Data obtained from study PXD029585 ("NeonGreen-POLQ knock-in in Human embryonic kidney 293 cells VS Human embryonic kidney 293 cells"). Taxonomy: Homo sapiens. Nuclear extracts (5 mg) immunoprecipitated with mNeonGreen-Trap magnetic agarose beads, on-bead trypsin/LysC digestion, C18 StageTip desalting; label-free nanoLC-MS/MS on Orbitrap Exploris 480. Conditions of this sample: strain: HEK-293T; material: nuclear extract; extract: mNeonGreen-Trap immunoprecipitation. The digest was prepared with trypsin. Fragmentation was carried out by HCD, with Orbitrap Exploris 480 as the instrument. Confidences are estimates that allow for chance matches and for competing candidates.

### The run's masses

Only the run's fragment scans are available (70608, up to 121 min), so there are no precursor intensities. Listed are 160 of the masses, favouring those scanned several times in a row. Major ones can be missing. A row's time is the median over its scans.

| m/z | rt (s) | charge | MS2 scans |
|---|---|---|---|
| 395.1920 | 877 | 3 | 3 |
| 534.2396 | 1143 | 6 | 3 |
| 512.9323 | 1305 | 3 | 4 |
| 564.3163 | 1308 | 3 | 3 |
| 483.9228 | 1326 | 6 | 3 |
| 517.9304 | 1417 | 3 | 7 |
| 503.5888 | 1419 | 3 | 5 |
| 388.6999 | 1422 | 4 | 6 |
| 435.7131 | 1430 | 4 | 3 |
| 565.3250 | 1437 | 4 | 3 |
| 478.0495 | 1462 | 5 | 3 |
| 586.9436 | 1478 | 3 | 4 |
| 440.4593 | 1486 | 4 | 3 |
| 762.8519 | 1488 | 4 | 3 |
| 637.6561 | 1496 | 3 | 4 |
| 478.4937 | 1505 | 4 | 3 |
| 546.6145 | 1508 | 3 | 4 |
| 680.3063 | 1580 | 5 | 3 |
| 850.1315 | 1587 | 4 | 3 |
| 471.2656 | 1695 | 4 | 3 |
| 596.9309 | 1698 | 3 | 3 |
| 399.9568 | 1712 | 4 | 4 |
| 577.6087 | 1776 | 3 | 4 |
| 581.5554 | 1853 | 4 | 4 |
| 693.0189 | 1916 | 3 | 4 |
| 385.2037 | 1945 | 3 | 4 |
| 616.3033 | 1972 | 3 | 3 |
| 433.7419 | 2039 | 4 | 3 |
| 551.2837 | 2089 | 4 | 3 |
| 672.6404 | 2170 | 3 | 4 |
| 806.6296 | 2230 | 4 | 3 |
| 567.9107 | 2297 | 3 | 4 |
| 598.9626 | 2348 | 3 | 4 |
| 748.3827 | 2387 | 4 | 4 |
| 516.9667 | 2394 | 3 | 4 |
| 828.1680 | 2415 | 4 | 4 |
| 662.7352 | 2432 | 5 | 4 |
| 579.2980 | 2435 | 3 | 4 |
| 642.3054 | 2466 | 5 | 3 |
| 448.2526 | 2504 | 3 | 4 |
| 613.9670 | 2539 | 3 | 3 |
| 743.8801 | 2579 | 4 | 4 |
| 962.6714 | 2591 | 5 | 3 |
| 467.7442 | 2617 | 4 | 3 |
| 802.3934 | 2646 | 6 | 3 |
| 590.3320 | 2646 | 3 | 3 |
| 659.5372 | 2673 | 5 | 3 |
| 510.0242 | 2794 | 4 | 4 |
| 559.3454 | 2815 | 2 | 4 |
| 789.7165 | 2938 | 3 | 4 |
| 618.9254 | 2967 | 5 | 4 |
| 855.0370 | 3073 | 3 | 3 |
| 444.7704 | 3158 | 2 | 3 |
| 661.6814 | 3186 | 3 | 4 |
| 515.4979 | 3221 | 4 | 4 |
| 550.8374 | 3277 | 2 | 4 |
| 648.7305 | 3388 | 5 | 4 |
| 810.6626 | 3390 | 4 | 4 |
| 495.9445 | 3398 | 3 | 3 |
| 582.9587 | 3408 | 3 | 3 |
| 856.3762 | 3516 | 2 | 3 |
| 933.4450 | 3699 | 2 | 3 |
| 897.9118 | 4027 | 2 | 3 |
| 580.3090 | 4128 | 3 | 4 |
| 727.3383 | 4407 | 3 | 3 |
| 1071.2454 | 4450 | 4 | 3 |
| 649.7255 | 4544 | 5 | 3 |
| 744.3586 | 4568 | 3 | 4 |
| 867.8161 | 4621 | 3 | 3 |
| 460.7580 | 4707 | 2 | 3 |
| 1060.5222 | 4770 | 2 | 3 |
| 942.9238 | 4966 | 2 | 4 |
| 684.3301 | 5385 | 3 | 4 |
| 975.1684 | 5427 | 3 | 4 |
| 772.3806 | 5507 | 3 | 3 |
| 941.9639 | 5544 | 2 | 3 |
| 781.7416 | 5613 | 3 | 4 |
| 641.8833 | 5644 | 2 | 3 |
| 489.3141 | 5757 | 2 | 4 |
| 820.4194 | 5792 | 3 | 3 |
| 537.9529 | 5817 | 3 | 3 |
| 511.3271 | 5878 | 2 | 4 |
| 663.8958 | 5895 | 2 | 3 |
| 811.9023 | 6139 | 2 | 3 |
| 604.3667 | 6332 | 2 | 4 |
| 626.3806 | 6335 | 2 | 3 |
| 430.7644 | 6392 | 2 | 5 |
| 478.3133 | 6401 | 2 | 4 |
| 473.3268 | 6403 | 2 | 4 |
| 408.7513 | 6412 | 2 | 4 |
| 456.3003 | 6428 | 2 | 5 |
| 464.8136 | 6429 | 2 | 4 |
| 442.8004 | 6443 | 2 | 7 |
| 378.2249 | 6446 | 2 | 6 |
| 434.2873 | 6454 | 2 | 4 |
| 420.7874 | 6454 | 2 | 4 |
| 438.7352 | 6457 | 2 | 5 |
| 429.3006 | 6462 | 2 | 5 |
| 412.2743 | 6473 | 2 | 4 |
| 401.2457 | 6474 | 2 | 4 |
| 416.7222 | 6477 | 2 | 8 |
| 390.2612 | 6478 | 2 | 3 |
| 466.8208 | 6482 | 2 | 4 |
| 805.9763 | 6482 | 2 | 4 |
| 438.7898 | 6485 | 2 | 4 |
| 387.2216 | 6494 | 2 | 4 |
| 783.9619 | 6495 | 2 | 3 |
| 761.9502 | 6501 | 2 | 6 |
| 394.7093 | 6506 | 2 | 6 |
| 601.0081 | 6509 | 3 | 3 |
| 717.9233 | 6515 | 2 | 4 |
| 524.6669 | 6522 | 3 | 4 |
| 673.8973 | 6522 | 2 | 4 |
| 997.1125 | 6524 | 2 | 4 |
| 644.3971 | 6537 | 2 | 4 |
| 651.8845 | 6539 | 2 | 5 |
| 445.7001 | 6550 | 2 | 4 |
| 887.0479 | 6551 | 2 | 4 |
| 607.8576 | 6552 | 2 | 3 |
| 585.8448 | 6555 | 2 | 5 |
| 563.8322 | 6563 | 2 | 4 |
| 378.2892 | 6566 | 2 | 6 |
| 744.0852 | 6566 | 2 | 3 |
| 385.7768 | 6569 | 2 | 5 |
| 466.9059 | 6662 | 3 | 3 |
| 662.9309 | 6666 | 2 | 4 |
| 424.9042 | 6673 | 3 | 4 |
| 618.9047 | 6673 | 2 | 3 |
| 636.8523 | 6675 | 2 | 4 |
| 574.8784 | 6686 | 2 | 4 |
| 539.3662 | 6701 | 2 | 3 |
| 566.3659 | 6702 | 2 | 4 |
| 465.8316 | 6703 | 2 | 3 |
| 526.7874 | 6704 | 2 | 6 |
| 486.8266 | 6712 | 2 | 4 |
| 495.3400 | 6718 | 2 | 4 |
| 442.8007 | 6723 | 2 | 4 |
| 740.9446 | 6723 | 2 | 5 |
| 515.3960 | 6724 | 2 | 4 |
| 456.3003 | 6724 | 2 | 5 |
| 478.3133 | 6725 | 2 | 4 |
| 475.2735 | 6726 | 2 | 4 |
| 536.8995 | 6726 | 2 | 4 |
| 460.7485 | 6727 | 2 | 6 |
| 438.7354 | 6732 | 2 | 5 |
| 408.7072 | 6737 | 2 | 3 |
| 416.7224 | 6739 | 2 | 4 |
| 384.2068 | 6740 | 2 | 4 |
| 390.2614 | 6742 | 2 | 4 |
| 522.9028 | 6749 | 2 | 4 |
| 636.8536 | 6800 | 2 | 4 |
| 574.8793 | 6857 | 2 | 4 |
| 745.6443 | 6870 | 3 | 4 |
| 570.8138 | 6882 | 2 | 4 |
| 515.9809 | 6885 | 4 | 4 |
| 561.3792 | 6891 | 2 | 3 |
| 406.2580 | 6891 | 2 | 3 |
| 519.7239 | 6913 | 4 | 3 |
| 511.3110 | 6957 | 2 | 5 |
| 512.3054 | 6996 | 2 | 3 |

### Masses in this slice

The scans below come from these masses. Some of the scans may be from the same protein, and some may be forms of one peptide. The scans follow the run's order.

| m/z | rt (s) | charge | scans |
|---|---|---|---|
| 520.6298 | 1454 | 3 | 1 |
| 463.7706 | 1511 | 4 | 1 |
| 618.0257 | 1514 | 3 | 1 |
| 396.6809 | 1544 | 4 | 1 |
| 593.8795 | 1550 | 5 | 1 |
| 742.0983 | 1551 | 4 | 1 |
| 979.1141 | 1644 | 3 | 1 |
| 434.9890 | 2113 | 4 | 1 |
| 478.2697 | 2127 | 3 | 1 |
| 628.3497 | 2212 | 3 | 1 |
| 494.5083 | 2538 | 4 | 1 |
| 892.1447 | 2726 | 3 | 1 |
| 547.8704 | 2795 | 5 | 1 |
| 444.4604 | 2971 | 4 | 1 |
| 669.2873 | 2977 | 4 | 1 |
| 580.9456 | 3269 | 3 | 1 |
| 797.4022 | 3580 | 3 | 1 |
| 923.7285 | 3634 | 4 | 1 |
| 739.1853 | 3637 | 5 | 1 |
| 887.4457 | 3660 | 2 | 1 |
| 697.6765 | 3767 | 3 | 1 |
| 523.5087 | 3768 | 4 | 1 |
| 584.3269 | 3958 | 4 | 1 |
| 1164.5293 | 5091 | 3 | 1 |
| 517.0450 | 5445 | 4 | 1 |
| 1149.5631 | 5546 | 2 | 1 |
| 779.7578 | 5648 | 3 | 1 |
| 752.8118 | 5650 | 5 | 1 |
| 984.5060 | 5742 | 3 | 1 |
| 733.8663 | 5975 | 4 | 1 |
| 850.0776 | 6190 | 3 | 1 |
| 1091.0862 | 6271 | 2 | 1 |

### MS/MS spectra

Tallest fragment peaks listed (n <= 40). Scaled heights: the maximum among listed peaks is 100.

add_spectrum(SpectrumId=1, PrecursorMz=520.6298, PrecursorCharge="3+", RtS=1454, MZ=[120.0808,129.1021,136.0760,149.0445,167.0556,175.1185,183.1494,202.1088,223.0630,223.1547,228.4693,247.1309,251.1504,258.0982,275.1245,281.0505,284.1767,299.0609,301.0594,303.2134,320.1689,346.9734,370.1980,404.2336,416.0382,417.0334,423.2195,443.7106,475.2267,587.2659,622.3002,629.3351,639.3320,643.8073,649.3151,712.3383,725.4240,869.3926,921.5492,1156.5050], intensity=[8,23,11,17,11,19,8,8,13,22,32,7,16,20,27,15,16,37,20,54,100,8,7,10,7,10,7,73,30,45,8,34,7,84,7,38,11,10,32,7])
Fragment ions: 175.12 (y1), 303.21 (y2), 725.42 (y6), 921.55 (y8), 639.33 (b5), 320.17 (b5++), 629.34 (b11++), 622.30 (b5-NH3), 423.22 (int PIPD)
Matches:
* RRPNDPVPIPDKR [90%]

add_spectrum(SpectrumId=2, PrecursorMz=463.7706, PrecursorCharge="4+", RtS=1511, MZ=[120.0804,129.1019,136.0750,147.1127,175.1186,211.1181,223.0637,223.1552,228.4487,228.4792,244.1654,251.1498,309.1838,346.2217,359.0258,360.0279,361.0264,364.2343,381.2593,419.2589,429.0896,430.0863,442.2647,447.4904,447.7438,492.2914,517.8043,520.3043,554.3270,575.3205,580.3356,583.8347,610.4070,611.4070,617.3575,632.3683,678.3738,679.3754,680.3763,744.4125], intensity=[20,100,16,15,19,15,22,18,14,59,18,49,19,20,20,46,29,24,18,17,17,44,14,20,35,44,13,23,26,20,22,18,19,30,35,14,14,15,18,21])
Fragment ions: 147.11 (y1), 419.26 (y4), 520.30 (y5), 617.36 (y6), 309.18 (y6++), 583.83 (y11++), 632.37 (y12++), 251.15 (b2), 364.23 (b3), 492.29 (b4), 554.33 (b10++), 129.10 (y1-H2O), 575.32 (y11-NH3++), 346.22 (b3-H2O), 223.16 (a2)
Matches:
* HLLQPPPRPAQPTSGKK [99%]

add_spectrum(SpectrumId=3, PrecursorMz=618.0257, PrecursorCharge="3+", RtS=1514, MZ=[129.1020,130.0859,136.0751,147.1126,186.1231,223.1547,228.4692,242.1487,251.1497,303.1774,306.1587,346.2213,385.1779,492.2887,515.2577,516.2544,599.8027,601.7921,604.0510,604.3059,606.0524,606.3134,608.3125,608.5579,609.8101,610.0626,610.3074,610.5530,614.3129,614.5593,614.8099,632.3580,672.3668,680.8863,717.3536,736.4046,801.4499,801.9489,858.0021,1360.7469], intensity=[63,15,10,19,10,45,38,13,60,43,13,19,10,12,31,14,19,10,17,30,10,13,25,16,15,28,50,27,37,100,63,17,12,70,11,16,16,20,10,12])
The same neutral mass as scan 2, in a different charge state and at about the same time. Shared peaks include that scan's b2, b4, y1 and y12++.
Fragment ions: 147.11 (y1), 632.36 (y12++), 1360.75 (y13), 680.89 (y13++), 801.45 (y15++), 858.00 (y16++), 251.15 (b2), 492.29 (b4), 129.10 (y1-H2O), 130.09 (y1-NH3), 672.37 (y13-NH3++), 736.40 (y14-NH3++), 346.22 (b3-H2O), 223.15 (a2), 801.95 (y15++ isotope)
Matches:
* HLLQPPPRPAQPTSGKK [90%]

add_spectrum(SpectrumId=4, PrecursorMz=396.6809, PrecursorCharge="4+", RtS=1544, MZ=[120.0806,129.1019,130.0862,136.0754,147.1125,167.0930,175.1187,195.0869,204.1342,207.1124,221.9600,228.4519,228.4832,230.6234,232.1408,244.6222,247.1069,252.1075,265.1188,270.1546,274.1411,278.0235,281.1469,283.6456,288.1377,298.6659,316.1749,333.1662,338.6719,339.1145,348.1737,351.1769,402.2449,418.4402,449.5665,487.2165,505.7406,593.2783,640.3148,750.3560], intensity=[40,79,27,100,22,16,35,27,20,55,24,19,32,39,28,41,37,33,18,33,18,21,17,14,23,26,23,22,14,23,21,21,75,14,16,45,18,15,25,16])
Fragment ions: 175.12 (y1), 348.17 (y5++), 195.09 (b2), 316.17 (y5-CH4SO++), 167.09 (a2), 136.08 (imm(Y))
Matches:
* HGSSEDYLHM[+15.9949]VHR [90%]

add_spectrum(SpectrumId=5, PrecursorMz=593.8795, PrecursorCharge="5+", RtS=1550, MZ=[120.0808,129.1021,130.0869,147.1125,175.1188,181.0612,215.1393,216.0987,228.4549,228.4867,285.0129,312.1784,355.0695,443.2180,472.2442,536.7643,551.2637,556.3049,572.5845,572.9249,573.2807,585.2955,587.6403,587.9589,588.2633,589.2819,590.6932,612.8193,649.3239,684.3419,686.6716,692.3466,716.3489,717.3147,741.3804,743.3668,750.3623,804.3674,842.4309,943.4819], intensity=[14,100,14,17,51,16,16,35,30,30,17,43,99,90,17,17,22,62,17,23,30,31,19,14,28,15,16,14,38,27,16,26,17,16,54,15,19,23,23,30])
Fragment ions: 175.12 (y1), 312.18 (y2), 443.22 (y3), 556.30 (y4), 741.38 (y6), 842.43 (y7), 943.48 (y8), 472.24 (y8++), 536.76 (y9++), 649.32 (y17+++), 692.35 (y18+++), 750.36 (y20+++), 216.10 (b2), 588.26 (b5), 717.31 (b6)
Matches:
* SQKDEESSEGTHHAKEIETTGQIMHR [99%]

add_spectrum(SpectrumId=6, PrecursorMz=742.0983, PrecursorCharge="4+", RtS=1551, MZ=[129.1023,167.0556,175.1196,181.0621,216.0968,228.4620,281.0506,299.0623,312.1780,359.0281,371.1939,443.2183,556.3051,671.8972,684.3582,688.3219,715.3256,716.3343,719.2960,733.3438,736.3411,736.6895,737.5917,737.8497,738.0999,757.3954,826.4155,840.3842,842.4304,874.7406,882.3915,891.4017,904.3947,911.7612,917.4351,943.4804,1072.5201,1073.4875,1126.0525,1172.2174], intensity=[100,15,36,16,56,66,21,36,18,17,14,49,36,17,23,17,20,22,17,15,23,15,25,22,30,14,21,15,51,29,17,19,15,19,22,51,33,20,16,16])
Same neutral mass as scan 5, at another charge and at about the same time. Shared peaks include that scan's b2, y1, y2, y3, y4, y7 and y8.
Fragment ions: 175.12 (y1), 312.18 (y2), 443.22 (y3), 556.31 (y4), 684.36 (y5), 371.19 (y6++), 842.43 (y7), 943.48 (y8), 1072.52 (y9), 757.40 (y13++), 874.74 (y23+++), 917.44 (y24+++), 688.32 (y24++++), 216.10 (b2), 882.39 (b16-NH3++), 737.59 (precursor-H2O++++), 737.85 (precursor-NH3++++), 738.10 (precursor-NH3++++ isotope)
Matches:
* SQKDEESSEGTHHAKEIETTGQIMHR [90%]

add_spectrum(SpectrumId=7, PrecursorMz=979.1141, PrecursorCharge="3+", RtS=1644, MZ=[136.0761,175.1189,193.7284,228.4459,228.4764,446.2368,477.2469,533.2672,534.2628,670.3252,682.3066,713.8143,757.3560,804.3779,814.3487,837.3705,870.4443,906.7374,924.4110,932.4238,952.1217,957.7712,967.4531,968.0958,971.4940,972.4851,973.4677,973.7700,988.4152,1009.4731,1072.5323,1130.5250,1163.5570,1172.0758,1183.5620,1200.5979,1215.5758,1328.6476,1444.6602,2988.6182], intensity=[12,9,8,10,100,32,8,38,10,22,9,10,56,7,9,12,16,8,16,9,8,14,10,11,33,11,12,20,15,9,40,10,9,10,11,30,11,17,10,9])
Fragment ions: 175.12 (y1), 446.24 (y4), 533.27 (y5), 670.33 (y6), 757.36 (y7), 870.44 (y8), 971.49 (y9), 1072.53 (y10), 1200.60 (y11), 1328.65 (y12), 814.35 (b7), 988.42 (b9), 477.25 (y9-H2O++), 1183.56 (y11-NH3), 1009.47 (y19-NH3++), 924.41 (b9-CH4SO), 713.81 (b14-H2O++), 136.08 (imm(Y))
Matches:
* LSQNSM[+15.9949]HSSPASSNYQQTTISHSPSSR [90%]

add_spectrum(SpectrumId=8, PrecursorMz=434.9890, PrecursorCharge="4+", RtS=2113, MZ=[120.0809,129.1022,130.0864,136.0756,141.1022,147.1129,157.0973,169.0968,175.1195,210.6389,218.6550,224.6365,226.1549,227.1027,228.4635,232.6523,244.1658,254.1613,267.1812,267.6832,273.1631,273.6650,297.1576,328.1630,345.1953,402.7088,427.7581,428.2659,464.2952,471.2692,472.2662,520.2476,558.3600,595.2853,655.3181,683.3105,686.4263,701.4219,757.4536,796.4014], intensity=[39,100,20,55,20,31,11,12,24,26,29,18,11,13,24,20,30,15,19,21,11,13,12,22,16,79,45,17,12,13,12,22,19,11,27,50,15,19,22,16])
Fragment ions: 147.11 (y1), 244.17 (y2), 558.36 (y5), 686.43 (y6), 757.45 (y7), 427.76 (y8++), 471.27 (y9++), 520.25 (b4), 683.31 (b5), 796.40 (b6), 129.10 (y1-H2O), 130.09 (y1-NH3), 226.15 (y2-H2O), 655.32 (a5), 297.16 (int PAQ), 120.08 (imm(F)), 136.08 (imm(Y))
Matches:
* FRESYLSPAQSVKPK [99%]

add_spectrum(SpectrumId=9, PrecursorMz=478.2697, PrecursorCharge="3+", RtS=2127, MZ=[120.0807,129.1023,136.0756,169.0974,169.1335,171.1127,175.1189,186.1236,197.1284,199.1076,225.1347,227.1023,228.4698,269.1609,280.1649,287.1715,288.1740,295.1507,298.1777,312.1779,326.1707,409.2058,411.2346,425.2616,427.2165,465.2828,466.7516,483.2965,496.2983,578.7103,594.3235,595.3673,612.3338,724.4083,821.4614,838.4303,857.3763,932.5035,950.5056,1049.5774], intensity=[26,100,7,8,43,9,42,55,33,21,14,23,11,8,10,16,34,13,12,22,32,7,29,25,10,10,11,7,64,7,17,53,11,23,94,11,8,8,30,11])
Fragment ions: 269.16 (y5++), 594.32 (b10++), 129.10 (y1-H2O), 136.08 (imm(Y))
Matches:
* KVQLTYYPHGVK [60%]
* RLAPDSRLNPHR at M+1 [5%]

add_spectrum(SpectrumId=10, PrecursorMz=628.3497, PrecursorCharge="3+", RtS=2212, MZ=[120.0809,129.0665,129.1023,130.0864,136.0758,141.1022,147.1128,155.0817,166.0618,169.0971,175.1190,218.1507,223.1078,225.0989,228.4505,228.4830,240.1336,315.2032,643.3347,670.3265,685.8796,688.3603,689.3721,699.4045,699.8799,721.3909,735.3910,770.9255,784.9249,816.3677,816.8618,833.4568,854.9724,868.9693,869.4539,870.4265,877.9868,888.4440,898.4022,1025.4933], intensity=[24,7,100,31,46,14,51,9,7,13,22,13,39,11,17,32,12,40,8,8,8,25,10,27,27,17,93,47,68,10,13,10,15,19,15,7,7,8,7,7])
Fragment ions: 147.11 (y1), 218.15 (y2), 315.20 (y3), 643.33 (b12++), 735.39 (b14++), 784.92 (b15++), 833.46 (b16++), 868.97 (b17++), 129.10 (y1-H2O), 130.09 (y1-NH3), 155.08 (b2-H2O)
Matches:
* ATAALARREEESLAVPAK [90%]

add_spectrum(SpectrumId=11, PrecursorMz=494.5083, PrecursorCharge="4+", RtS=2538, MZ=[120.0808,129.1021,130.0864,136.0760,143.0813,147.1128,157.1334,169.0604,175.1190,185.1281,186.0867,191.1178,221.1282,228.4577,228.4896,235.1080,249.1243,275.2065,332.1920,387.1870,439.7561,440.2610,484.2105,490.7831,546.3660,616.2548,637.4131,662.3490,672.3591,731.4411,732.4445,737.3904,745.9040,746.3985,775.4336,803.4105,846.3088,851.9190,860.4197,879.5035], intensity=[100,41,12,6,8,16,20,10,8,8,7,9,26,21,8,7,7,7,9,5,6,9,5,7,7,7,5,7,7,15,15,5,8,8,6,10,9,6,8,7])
Fragment ions: 147.11 (y1), 332.19 (y3), 662.35 (y6), 775.43 (y7), 672.36 (y11++), 745.90 (y12++), 803.41 (y13++), 860.42 (y14++), 185.13 (b2), 129.10 (y1-H2O), 130.09 (y1-NH3), 737.39 (y12-NH3++), 851.92 (y14-NH3++), 157.13 (a2), 143.08 (int AA), 186.09 (int AN), 120.08 (imm(F))
Matches:
* LAANDFFRHQLSKDGQK [99%]
Apparently also in the isolation window: KEENDDDFTFGQSALKK, charge 4, m/z 493.74; its peaks: 275.21 (y2), 387.19 (b3), 616.25 (b5), 731.44 (y7), 846.31 (b7)

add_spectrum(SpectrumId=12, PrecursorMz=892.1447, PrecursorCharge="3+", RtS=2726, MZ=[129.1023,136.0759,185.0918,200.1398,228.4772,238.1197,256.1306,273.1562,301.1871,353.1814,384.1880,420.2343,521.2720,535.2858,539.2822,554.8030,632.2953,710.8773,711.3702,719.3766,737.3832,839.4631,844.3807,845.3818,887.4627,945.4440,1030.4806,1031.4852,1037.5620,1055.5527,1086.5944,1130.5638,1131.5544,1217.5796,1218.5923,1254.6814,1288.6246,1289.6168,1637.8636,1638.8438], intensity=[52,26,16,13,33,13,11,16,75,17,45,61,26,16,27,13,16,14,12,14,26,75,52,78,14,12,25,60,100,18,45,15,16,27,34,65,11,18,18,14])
Fragment ions: 301.19 (y3), 839.46 (y9), 420.23 (y9++), 1037.56 (y11), 710.88 (y15++), 200.14 (b2), 1086.59 (b12), 1254.68 (b14), 1637.86 (b18), 129.10 (y1-H2O), 737.38 (y16-H2O++), 535.29 (b12-NH3++), 711.37 (b16-NH3++), 185.09 (int PS), 238.12 (int PSA-H2O), 256.13 (int PSA), 353.18 (int APPS), 384.19 (int PSAQ), 521.27 (int PAPPSA), 539.28 (int PPSASV)
Matches:
* AKPPTAPAPPSAPAPSAQPTPPSASVPGK [60%]

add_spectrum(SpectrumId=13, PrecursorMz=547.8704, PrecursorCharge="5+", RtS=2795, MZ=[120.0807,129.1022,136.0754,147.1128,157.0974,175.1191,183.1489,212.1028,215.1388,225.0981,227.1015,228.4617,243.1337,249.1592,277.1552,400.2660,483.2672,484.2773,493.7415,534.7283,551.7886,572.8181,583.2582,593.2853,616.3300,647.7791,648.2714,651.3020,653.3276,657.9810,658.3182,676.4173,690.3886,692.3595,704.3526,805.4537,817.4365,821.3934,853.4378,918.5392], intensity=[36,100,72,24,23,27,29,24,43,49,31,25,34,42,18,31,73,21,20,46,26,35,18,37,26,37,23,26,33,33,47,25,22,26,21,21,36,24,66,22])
Fragment ions: 175.12 (y1), 593.29 (y5), 692.36 (y6), 821.39 (y7), 551.79 (y10++), 657.98 (y18+++), 157.10 (b2), 651.30 (b7), 129.10 (a2), 136.08 (imm(Y)), 658.32 (y18+++ isotope)
Matches:
* GVEPNPGIPGADHYQTPALEVSHHGR [90%]

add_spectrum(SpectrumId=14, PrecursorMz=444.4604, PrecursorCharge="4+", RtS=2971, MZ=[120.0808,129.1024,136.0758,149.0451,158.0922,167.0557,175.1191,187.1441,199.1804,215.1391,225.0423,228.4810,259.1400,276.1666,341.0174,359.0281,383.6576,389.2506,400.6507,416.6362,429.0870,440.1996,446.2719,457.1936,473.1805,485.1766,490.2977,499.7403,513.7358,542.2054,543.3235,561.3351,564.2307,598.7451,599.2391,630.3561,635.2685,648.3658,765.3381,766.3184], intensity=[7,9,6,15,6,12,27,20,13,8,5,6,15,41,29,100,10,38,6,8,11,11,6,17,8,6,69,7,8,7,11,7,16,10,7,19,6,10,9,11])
Fragment ions: none made
Matches: unidentified

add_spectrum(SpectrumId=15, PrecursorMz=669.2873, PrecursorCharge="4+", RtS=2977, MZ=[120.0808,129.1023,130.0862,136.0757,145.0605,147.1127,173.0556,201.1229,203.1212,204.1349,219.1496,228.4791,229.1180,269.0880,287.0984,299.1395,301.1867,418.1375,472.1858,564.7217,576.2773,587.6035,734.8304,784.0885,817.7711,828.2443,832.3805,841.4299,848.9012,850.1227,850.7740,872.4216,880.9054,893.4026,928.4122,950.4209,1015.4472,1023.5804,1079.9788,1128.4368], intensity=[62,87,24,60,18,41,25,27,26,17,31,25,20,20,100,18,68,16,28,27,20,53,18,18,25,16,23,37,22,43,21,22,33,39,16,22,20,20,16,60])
Fragment ions: 147.11 (y1), 204.13 (y2), 301.19 (y3), 1128.44 (y11), 564.72 (y11++), 893.40 (y16++), 950.42 (y17++), 173.06 (b2), 287.10 (b3), 418.14 (b4), 129.10 (y1-H2O), 130.09 (y1-NH3), 269.09 (b3-H2O), 145.06 (a2), 201.12 (int VE-CO), 229.12 (int VE), 136.08 (imm(Y))
Matches:
* DGNMVEENPYRQLPCNCHGS[-18.0106]M[+15.9949]PGK [35%]

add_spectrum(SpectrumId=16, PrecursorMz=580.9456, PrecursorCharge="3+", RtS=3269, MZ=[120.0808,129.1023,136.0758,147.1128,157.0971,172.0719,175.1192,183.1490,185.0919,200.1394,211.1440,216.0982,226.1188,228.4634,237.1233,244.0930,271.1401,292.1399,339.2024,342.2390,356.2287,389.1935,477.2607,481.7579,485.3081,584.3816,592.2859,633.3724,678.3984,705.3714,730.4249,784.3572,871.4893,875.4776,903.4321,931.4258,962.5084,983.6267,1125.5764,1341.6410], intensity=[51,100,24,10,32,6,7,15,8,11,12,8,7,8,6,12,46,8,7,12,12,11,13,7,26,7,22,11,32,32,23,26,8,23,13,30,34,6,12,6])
Fragment ions: 147.11 (y1), 477.26 (y4), 592.29 (y5), 705.37 (y6), 875.48 (y8), 962.51 (y9), 481.76 (y9++), 1125.58 (y10), 1341.64 (y12), 157.10 (b2), 271.14 (b3), 784.36 (y14-NH3++), 129.10 (a2), 216.10 (int NE-CO), 244.09 (int NE), 136.08 (imm(Y))
Matches:
* GVNEDTYSGILDCARK [99%]

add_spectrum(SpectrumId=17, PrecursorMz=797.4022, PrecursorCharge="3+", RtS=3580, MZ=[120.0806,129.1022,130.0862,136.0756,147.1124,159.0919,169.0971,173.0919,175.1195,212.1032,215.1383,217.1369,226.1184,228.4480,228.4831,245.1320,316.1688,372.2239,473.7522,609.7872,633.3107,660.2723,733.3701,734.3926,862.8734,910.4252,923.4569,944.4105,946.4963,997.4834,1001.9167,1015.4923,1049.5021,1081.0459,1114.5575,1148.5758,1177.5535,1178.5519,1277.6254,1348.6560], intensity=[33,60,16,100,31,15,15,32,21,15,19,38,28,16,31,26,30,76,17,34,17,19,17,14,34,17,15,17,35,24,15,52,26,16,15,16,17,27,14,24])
Fragment ions: 147.11 (y1), 372.22 (y3), 946.50 (y8), 473.75 (y8++), 1049.50 (y9), 1148.58 (y10), 1015.49 (b9), 1114.56 (b10), 129.10 (y1-H2O), 130.09 (y1-NH3), 997.48 (b9-H2O), 215.14 (a2), 136.08 (imm(Y))
Matches:
* EILKEADTDVQVCPNYSIPQK [90%]

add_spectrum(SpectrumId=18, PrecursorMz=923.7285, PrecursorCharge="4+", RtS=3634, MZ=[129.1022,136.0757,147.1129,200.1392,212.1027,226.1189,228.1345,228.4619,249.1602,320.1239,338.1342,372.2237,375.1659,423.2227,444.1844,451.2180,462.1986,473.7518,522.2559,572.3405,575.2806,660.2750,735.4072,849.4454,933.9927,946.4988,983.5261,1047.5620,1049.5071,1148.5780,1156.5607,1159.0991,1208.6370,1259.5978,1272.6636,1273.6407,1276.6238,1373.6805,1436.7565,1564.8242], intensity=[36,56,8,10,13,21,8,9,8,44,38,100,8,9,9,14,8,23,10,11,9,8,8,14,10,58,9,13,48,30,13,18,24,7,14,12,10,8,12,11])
Compared with scan 17, the neutral mass is about 1301.70 Da heavier. Recurring here: that scan's y1, y3, y8, y8++, y9 and y10.
Fragment ions: 147.11 (y1), 372.22 (y3), 572.34 (y5), 735.41 (y6), 849.45 (y7), 946.50 (y8), 473.75 (y8++), 1049.51 (y9), 1148.58 (y10), 1276.62 (y11), 338.13 (b3), 451.22 (b4), 522.26 (b5), 1159.10 (b22++), 1208.64 (b23++), 1272.66 (b24++), 129.10 (y1-H2O), 1259.60 (y11-NH3), 320.12 (b3-H2O), 575.28 (b6-H2O), 423.22 (a4), 200.14 (int AK), 212.10 (int PN), 226.12 (int PQ), 228.13 (int VQ), 375.17 (int PNY), 462.20 (int PNYS), 136.08 (imm(Y))
Matches:
* SSYIAASTAKPPKEILKEADTDVQVCPNYSIPQK [90%]

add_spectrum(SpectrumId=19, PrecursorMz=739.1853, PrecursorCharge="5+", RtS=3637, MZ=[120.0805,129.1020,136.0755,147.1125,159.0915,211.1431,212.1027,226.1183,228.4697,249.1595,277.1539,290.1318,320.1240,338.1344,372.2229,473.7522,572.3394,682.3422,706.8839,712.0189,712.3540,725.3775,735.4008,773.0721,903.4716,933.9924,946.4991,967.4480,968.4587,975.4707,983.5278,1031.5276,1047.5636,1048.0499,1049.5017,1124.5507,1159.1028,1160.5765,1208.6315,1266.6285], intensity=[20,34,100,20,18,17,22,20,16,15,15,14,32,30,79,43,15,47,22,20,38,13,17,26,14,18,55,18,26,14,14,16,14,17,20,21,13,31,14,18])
Same neutral mass as scan 18, at another charge and at about the same time. Recurring here: scan 18's b23++, y1, y3, y5, y6, y8, y8++ and y9.
Fragment ions: 147.11 (y1), 372.22 (y3), 572.34 (y5), 735.40 (y6), 946.50 (y8), 473.75 (y8++), 1049.50 (y9), 338.13 (b3), 1159.10 (b22++), 773.07 (b22+++), 1208.63 (b23++), 129.10 (y1-H2O), 320.12 (b3-H2O), 211.14 (int IP), 212.10 (int PN), 226.12 (int PQ), 249.16 (int YI-CO), 277.15 (int YI), 136.08 (imm(Y))
Matches:
* SSYIAASTAKPPKEILKEADTDVQVCPNYSIPQK [90%]

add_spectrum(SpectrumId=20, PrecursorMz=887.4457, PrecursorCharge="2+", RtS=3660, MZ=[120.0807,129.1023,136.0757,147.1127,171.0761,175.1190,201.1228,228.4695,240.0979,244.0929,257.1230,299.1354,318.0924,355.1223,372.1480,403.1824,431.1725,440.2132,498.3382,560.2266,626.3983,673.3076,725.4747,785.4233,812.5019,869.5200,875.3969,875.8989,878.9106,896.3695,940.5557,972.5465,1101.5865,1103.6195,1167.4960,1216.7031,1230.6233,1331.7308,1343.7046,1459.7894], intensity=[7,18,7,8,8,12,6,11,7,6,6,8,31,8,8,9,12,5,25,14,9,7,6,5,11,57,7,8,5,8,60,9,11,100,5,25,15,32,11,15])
Fragment ions: 147.11 (y1), 972.55 (y9), 1101.59 (y10), 1230.62 (y11), 1343.70 (y12), 318.09 (b3), 431.17 (b4), 673.31 (b6), 129.10 (y1-H2O), 403.18 (a4)
Matches:
* SDDILEEGEKNLGNIK [90%]

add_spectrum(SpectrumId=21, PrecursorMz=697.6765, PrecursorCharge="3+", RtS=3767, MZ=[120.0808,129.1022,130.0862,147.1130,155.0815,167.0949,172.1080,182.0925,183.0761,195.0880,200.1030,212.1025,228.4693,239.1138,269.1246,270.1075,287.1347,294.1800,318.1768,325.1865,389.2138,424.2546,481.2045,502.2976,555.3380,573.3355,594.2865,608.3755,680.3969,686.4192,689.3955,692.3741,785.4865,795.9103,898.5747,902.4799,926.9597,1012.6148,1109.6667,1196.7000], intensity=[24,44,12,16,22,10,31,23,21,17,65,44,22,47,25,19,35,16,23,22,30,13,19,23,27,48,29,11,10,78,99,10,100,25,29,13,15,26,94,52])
Fragment ions: 147.11 (y1), 294.18 (y2), 795.91 (y14++), 926.96 (y16++), 239.11 (b2), 129.10 (y1-H2O), 130.09 (y1-NH3), 120.08 (imm(F))
Matches:
* THFDPMGVRTDAPLMQFK [60%]
Apparently also in the isolation window: QASPNIVIALAGNK, charge 2, m/z 698.40; its peaks: 200.10 (b2), 287.13 (b3), 318.18 (y3), 389.21 (y4), 502.30 (y5), 573.34 (y6), 686.42 (y7), 785.49 (y8), 898.57 (y9), 1012.61 (y10), 1109.67 (y11), 1196.70 (y12)

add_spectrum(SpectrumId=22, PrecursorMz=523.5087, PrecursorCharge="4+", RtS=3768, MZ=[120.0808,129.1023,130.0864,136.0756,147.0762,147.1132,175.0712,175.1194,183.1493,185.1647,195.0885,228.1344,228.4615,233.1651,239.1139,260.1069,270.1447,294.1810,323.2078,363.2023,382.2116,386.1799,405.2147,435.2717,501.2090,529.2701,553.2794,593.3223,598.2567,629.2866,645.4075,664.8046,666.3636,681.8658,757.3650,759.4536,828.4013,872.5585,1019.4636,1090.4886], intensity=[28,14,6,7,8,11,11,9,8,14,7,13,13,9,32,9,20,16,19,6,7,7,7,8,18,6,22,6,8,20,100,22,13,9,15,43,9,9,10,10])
Fragment ions: 147.11 (y1), 294.18 (y2), 553.28 (y4), 666.36 (y5), 382.21 (y6++), 681.87 (y12++), 239.11 (b2), 386.18 (b3), 501.21 (b4), 598.26 (b5), 629.29 (b11++), 664.80 (b12++), 129.10 (y1-H2O), 130.09 (y1-NH3), 405.21 (y3-NH3), 120.08 (imm(F))
Matches:
* THFDPMGVRTDAPLMQFK [99%]

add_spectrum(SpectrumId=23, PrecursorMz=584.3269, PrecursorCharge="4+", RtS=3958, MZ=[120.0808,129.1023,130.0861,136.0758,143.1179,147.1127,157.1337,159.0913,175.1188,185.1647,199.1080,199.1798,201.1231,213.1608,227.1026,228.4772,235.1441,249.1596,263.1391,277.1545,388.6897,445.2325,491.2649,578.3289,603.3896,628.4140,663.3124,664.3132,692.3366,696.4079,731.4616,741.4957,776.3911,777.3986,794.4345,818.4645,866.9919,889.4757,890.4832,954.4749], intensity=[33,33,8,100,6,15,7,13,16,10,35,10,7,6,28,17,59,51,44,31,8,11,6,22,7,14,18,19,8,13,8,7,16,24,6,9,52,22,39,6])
Fragment ions: 147.11 (y1), 696.41 (y12++), 818.46 (y14++), 866.99 (y15++), 578.33 (y15+++), 263.14 (b2), 129.10 (y1-H2O), 130.09 (y1-NH3), 235.14 (a2), 199.11 (int PE-CO), 227.10 (int PE), 249.16 (int YL-CO), 277.15 (int YL), 120.08 (imm(F)), 136.08 (imm(Y))
Matches:
* VYLPEPPFPHAELIQTNKLK [90%]

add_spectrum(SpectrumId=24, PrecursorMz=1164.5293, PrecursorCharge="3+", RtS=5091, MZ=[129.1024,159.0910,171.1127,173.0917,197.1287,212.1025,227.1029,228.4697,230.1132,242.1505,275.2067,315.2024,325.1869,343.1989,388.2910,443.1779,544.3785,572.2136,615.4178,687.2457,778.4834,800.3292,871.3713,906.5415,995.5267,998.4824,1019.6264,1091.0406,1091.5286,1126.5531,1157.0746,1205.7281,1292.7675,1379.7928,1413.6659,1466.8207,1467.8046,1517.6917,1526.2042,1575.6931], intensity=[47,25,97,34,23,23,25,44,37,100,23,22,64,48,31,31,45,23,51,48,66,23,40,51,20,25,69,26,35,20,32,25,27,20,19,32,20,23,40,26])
Fragment ions: 275.21 (y2), 388.29 (y3), 544.38 (y5), 615.42 (y6), 778.48 (y7), 906.54 (y8), 1019.63 (y9), 1205.73 (y11), 1292.77 (y12), 1379.79 (y13), 1466.82 (y14), 171.11 (b2), 242.15 (b3), 343.20 (b4), 129.10 (y1-H2O), 1091.04 (y20-H3PO4++), 1126.55 (y21-H3PO4++), 1526.20 (y28-H3PO4++), 325.19 (b4-H2O), 315.20 (a4), 173.09 (int AT), 212.10 (int GAT-H2O), 227.10 (int PE), 230.11 (int GAT), 443.18 (int PETD), 687.25 (int PETDED), 159.09 (imm(W))
Matches:
* LGATPETDEDLAWDS[+79.9663]DNDSSSSVLQYAGVLKK [80%]

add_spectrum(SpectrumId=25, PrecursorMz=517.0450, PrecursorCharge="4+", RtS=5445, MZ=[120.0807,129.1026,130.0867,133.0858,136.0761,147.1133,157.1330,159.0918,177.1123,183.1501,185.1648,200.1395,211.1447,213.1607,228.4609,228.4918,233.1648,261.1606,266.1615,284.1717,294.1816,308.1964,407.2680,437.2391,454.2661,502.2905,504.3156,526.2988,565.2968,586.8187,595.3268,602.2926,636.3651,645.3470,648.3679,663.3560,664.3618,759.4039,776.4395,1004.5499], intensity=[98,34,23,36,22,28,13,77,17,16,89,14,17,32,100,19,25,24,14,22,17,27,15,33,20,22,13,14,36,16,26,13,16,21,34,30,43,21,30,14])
Fragment ions: 147.11 (y1), 284.17 (y2), 526.30 (y4), 663.36 (y5), 776.44 (y6), 502.29 (y8++), 595.33 (y9++), 213.16 (b2), 407.27 (b4), 129.10 (y1-H2O), 130.09 (y1-NH3), 266.16 (y2-H2O), 645.35 (y5-H2O), 759.40 (y6-NH3), 586.82 (y9-NH3++), 185.16 (a2), 308.20 (int LPP), 437.24 (int PPLE), 565.30 (int PPLEQ), 159.09 (imm(W))
Matches:
* VLPPLEQVWNLLHLEHK [99%]

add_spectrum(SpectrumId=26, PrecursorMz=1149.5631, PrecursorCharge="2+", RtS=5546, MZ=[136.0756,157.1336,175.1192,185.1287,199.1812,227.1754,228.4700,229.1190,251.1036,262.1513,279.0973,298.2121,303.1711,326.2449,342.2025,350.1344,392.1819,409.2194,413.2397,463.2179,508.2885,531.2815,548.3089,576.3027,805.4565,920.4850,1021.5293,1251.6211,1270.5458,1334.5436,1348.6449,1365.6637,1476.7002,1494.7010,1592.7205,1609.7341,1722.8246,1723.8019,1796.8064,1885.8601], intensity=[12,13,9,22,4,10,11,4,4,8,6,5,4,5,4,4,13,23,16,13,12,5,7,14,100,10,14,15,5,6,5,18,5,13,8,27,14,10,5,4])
Fragment ions: 175.12 (y1), 262.15 (y2), 409.22 (y3), 508.29 (y4), 805.46 (y7), 920.49 (y8), 1021.53 (y9), 1251.62 (y11), 1365.66 (y12), 1494.70 (y13), 1609.73 (y14), 1722.82 (y15), 185.13 (b2), 298.21 (b3), 413.24 (b4), 576.30 (b5), 1348.64 (y12-NH3), 1476.70 (y13-H2O), 1592.72 (y14-NH3), 157.13 (a2), 548.31 (a5), 199.18 (int LL-CO), 227.18 (int LL), 229.12 (int LD), 251.10 (int DY-CO), 279.10 (int DY), 342.20 (int LLD), 392.18 (int LDY), 136.08 (imm(Y))
Matches:
* ALLDYLDENTETDPSLVFSR [99%]

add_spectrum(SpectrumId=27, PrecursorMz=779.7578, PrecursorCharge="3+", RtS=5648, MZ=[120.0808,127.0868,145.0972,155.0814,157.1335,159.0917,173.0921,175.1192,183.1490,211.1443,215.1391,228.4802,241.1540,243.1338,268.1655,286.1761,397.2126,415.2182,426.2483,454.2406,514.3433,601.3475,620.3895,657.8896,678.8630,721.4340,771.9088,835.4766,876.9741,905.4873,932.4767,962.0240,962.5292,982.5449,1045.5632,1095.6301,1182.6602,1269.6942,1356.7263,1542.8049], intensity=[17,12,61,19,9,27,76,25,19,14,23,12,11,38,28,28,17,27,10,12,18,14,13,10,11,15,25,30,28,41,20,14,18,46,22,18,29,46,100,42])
Fragment ions: 175.12 (y1), 620.39 (y5), 721.43 (y6), 835.48 (y7), 982.54 (y8), 1095.63 (y9), 1182.66 (y10), 1269.69 (y11), 1356.73 (y12), 678.86 (y12++), 1542.80 (y13), 771.91 (y13++), 876.97 (y15++), 905.49 (y16++), 962.02 (y17++), 173.09 (b2), 286.18 (b3), 415.22 (b4), 155.08 (b2-H2O), 268.17 (b3-H2O), 145.10 (a2), 183.15 (int PL-CO), 211.14 (int PL), 215.14 (int IE-CO), 243.13 (int IE), 120.08 (imm(F)), 159.09 (imm(W)), 962.53 (y17++ isotope)
Matches:
* TAIELGPLWSSSLFNTGFLKR [99%]

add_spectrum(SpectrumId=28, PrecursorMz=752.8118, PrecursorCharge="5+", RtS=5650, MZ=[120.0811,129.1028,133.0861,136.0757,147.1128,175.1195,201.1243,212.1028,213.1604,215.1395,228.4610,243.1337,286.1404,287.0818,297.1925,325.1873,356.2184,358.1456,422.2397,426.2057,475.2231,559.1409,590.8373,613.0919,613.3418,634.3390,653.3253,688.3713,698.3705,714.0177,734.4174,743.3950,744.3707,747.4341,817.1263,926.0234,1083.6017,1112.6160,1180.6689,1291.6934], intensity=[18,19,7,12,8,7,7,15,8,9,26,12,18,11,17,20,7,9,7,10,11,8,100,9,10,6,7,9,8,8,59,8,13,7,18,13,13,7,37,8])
Fragment ions: 147.11 (y1), 1112.62 (y10), 926.02 (y18++), 817.13 (y23+++), 243.13 (b2), 356.22 (b3), 129.10 (y1-H2O), 215.14 (a2)
Matches:
* IEIMPELADSLVPMEIKPGISLATVSAVLHTKDNK [60%]

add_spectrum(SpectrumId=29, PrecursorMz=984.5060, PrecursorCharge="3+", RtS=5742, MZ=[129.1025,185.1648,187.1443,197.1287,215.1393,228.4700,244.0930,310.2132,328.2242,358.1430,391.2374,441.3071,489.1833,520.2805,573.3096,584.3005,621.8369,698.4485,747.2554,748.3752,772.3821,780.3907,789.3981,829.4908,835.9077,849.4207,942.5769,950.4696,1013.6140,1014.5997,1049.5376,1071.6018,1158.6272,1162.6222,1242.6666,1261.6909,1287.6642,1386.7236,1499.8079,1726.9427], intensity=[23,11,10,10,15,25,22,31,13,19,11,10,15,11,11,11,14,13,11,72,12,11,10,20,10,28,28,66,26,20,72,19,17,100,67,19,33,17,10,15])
Fragment ions: 391.24 (y3), 520.28 (y4), 748.38 (y6), 849.42 (y7), 950.47 (y8), 1049.54 (y9), 1162.62 (y10), 1261.69 (y11), 215.14 (b2), 328.22 (b3), 441.31 (b4), 698.45 (b6), 829.49 (b7), 942.58 (b8), 1013.61 (b9), 129.10 (y1-H2O), 197.13 (b2-H2O), 310.21 (b3-H2O), 187.14 (a2), 358.14 (int PME), 489.18 (int PMEM)
Matches:
* LTLLKEMLAGCGAGTCQVIVTTPMEMLK [99%]

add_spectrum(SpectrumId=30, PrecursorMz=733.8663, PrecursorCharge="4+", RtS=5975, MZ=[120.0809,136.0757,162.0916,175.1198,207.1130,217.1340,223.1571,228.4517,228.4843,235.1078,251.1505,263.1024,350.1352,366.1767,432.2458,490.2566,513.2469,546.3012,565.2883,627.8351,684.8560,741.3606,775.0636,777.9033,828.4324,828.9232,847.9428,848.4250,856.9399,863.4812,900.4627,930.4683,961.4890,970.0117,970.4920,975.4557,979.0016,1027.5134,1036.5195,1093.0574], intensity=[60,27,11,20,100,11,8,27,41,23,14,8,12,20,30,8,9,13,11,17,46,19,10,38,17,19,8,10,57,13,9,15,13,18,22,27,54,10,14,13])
Fragment ions: 175.12 (y1), 863.48 (y7), 432.25 (y7++), 546.30 (y9++), 627.84 (y10++), 684.86 (y11++), 777.90 (y13++), 828.43 (y14++), 856.94 (y15++), 930.47 (y16++), 979.00 (y17++), 1036.52 (y18++), 1093.06 (y19++), 235.11 (b2), 350.14 (b3), 975.46 (b8), 961.49 (y8-NH3), 847.94 (y15-H2O++), 848.43 (y15-NH3++), 970.49 (y17-NH3++), 1027.51 (y18-H2O++), 207.11 (a2), 223.16 (int IH-CO), 251.15 (int IH), 263.10 (int FD), 366.18 (int HLD), 513.25 (int DFIH), 120.08 (imm(F)), 136.08 (imm(Y))
Matches:
* SFDFIHLDPFGTSVNYLDSAFRNIR at M+1 [99%]

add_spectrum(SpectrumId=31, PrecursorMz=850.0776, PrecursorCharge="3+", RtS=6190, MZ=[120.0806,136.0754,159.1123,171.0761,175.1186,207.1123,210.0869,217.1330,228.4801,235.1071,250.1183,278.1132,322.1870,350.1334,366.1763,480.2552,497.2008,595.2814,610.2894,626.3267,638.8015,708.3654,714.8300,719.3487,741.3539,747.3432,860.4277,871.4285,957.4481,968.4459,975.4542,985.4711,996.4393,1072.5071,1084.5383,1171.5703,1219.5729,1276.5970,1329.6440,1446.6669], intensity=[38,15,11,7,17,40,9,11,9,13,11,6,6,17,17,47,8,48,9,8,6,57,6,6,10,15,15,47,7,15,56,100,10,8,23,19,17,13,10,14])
Fragment ions: 175.12 (y1), 322.19 (y2), 480.26 (y4), 595.28 (y5), 708.37 (y6), 871.43 (y7), 985.47 (y8), 1084.54 (y9), 1171.57 (y10), 1329.64 (y12), 235.11 (b2), 350.13 (b3), 497.20 (b4), 610.29 (b5), 747.34 (b6), 860.43 (b7), 975.45 (b8), 1072.51 (b9), 1219.57 (b10), 1276.60 (b11), 638.80 (b11++), 968.45 (y8-NH3), 957.45 (b8-H2O), 1446.67 (b13-H2O), 207.11 (a2), 719.35 (a6), 250.12 (int NY-CO), 278.11 (int NY), 366.18 (int HLD), 120.08 (imm(F)), 136.08 (imm(Y))
Matches:
* SFDFIHLDPFGTSVNYLDSAFR [99%]

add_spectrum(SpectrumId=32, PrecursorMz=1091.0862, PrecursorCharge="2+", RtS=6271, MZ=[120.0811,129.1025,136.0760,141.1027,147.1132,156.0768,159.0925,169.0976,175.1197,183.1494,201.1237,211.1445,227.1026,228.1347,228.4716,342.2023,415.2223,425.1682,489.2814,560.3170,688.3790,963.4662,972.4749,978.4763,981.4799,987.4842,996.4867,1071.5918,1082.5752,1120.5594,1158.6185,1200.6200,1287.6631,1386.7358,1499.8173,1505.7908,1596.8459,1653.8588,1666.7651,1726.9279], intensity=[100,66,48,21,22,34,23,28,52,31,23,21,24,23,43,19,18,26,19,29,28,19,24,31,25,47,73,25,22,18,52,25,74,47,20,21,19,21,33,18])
Fragment ions: 147.11 (y1), 1200.62 (y11), 1499.82 (y13), 1596.85 (y14), 1653.86 (y15), 415.22 (b4), 129.10 (y1-H2O), 1082.58 (precursor-NH3++), 120.08 (imm(F)), 159.09 (imm(W))
Matches:
* TAIELGPLWSSSLFNTGFLK [90%]

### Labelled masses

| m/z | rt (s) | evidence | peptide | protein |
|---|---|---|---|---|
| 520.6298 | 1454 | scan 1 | RRPNDPVPIPDKR | SUDS3 |
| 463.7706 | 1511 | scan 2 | HLLQPPPRPAQPTSGKK | INTS9 |
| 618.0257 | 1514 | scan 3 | HLLQPPPRPAQPTSGKK | INTS9 |
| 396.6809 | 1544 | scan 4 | HGSSEDYLHM[+15.9949]VHR | NIPBL |
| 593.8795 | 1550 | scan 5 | SQKDEESSEGTHHAKEIETTGQIMHR | NIPBL |
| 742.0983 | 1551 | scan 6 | SQKDEESSEGTHHAKEIETTGQIMHR | NIPBL |
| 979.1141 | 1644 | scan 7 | LSQNSM[+15.9949]HSSPASSNYQQTTISHSPSSR | NIPBL |
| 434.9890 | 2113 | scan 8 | FRESYLSPAQSVKPK | KDM6B |
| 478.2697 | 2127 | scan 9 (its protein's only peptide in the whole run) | KVQLTYYPHGVK (uncertain) | PPIP5K1, if the peptide is right (rests on one peptide) |
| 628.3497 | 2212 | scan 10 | ATAALARREEESLAVPAK | C19orf47 |
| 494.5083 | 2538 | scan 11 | LAANDFFRHQLSKDGQK | SLC25A22 |
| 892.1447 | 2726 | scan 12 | AKPPTAPAPPSAPAPSAQPTPPSASVPGK (uncertain) | KDM6B, if the peptide is right |
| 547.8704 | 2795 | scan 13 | GVEPNPGIPGADHYQTPALEVSHHGR | KDM6B |
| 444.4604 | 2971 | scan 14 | not assigned | - |
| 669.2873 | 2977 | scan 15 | DGNMVEENPYRQLPCNCHGS[-18.0106]M[+15.9949]PGK (only a guess) | TRMT1L, if the peptide is right |
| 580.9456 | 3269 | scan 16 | GVNEDTYSGILDCARK | SLC25A22 |
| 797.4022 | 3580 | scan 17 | EILKEADTDVQVCPNYSIPQK | TRMT1L |
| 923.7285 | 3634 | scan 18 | SSYIAASTAKPPKEILKEADTDVQVCPNYSIPQK | TRMT1L |
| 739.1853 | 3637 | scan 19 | SSYIAASTAKPPKEILKEADTDVQVCPNYSIPQK | TRMT1L |
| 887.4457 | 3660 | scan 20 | SDDILEEGEKNLGNIK | TRMT1L |
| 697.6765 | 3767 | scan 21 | THFDPMGVRTDAPLMQFK (uncertain) | TRMT1L, if the peptide is right |
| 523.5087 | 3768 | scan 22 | THFDPMGVRTDAPLMQFK | TRMT1L |
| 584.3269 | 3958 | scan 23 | VYLPEPPFPHAELIQTNKLK | INTS9 |
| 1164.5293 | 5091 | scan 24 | LGATPETDEDLAWDS[+79.9663]DNDSSSSVLQYAGVLKK (uncertain) | C19orf47, if the peptide is right |
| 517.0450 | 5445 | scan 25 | VLPPLEQVWNLLHLEHK | KDM6B |
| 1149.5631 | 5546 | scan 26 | ALLDYLDENTETDPSLVFSR | NIPBL |
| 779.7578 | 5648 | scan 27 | TAIELGPLWSSSLFNTGFLKR | TRMT1L |
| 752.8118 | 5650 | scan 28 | IEIMPELADSLVPMEIKPGISLATVSAVLHTKDNK (uncertain) | INTS9, if the peptide is right |
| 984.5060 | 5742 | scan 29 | LTLLKEMLAGCGAGTCQVIVTTPMEMLK | SLC25A22 |
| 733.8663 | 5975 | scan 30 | SFDFIHLDPFGTSVNYLDSAFRNIR at M+1 | TRMT1L |
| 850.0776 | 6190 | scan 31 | SFDFIHLDPFGTSVNYLDSAFR | TRMT1L |
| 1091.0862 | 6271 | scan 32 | TAIELGPLWSSSLFNTGFLK | TRMT1L |

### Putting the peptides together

- Scans 2, 3 and 23: 2 peptides of Integrator complex subunit 9 (INTS9, Q9NV88). These scans cover residues 355-374 and 551-567 of its 658 residues. Scan 28 may belong here too.
- Scans 4, 5, 6, 7 and 26: 4 peptides of Nipped-B-like protein (NIPBL, Q6KC79). These scans cover residues 128-154, 241-253, 1654-1673 and 1694-1719 of its 2804 residues.
- Scans 8, 13 and 25: 3 peptides of Lysine-specific demethylase 6B (KDM6B, O15054). These scans cover residues 169-185, 412-437 and 1155-1169 of its 1643 residues. Scan 12 may belong here too.
- Scans 11, 16 and 29: 3 peptides of Mitochondrial glutamate carrier 1 (SLC25A22, Q9H936). These scans cover residues 84-128 and 259-274 of its 323 residues.
- Scans 17, 18, 19, 20, 22, 27, 30, 31 and 32: 8 peptides of tRNA (guanine(27)-N(2))-dimethyltransferase (TRMT1L, Q7Z2T5). These scans cover residues 214-247, 337-352, 366-390, 523-543 and 668-685 of its 733 residues. Scans 15 and 21 may belong here too.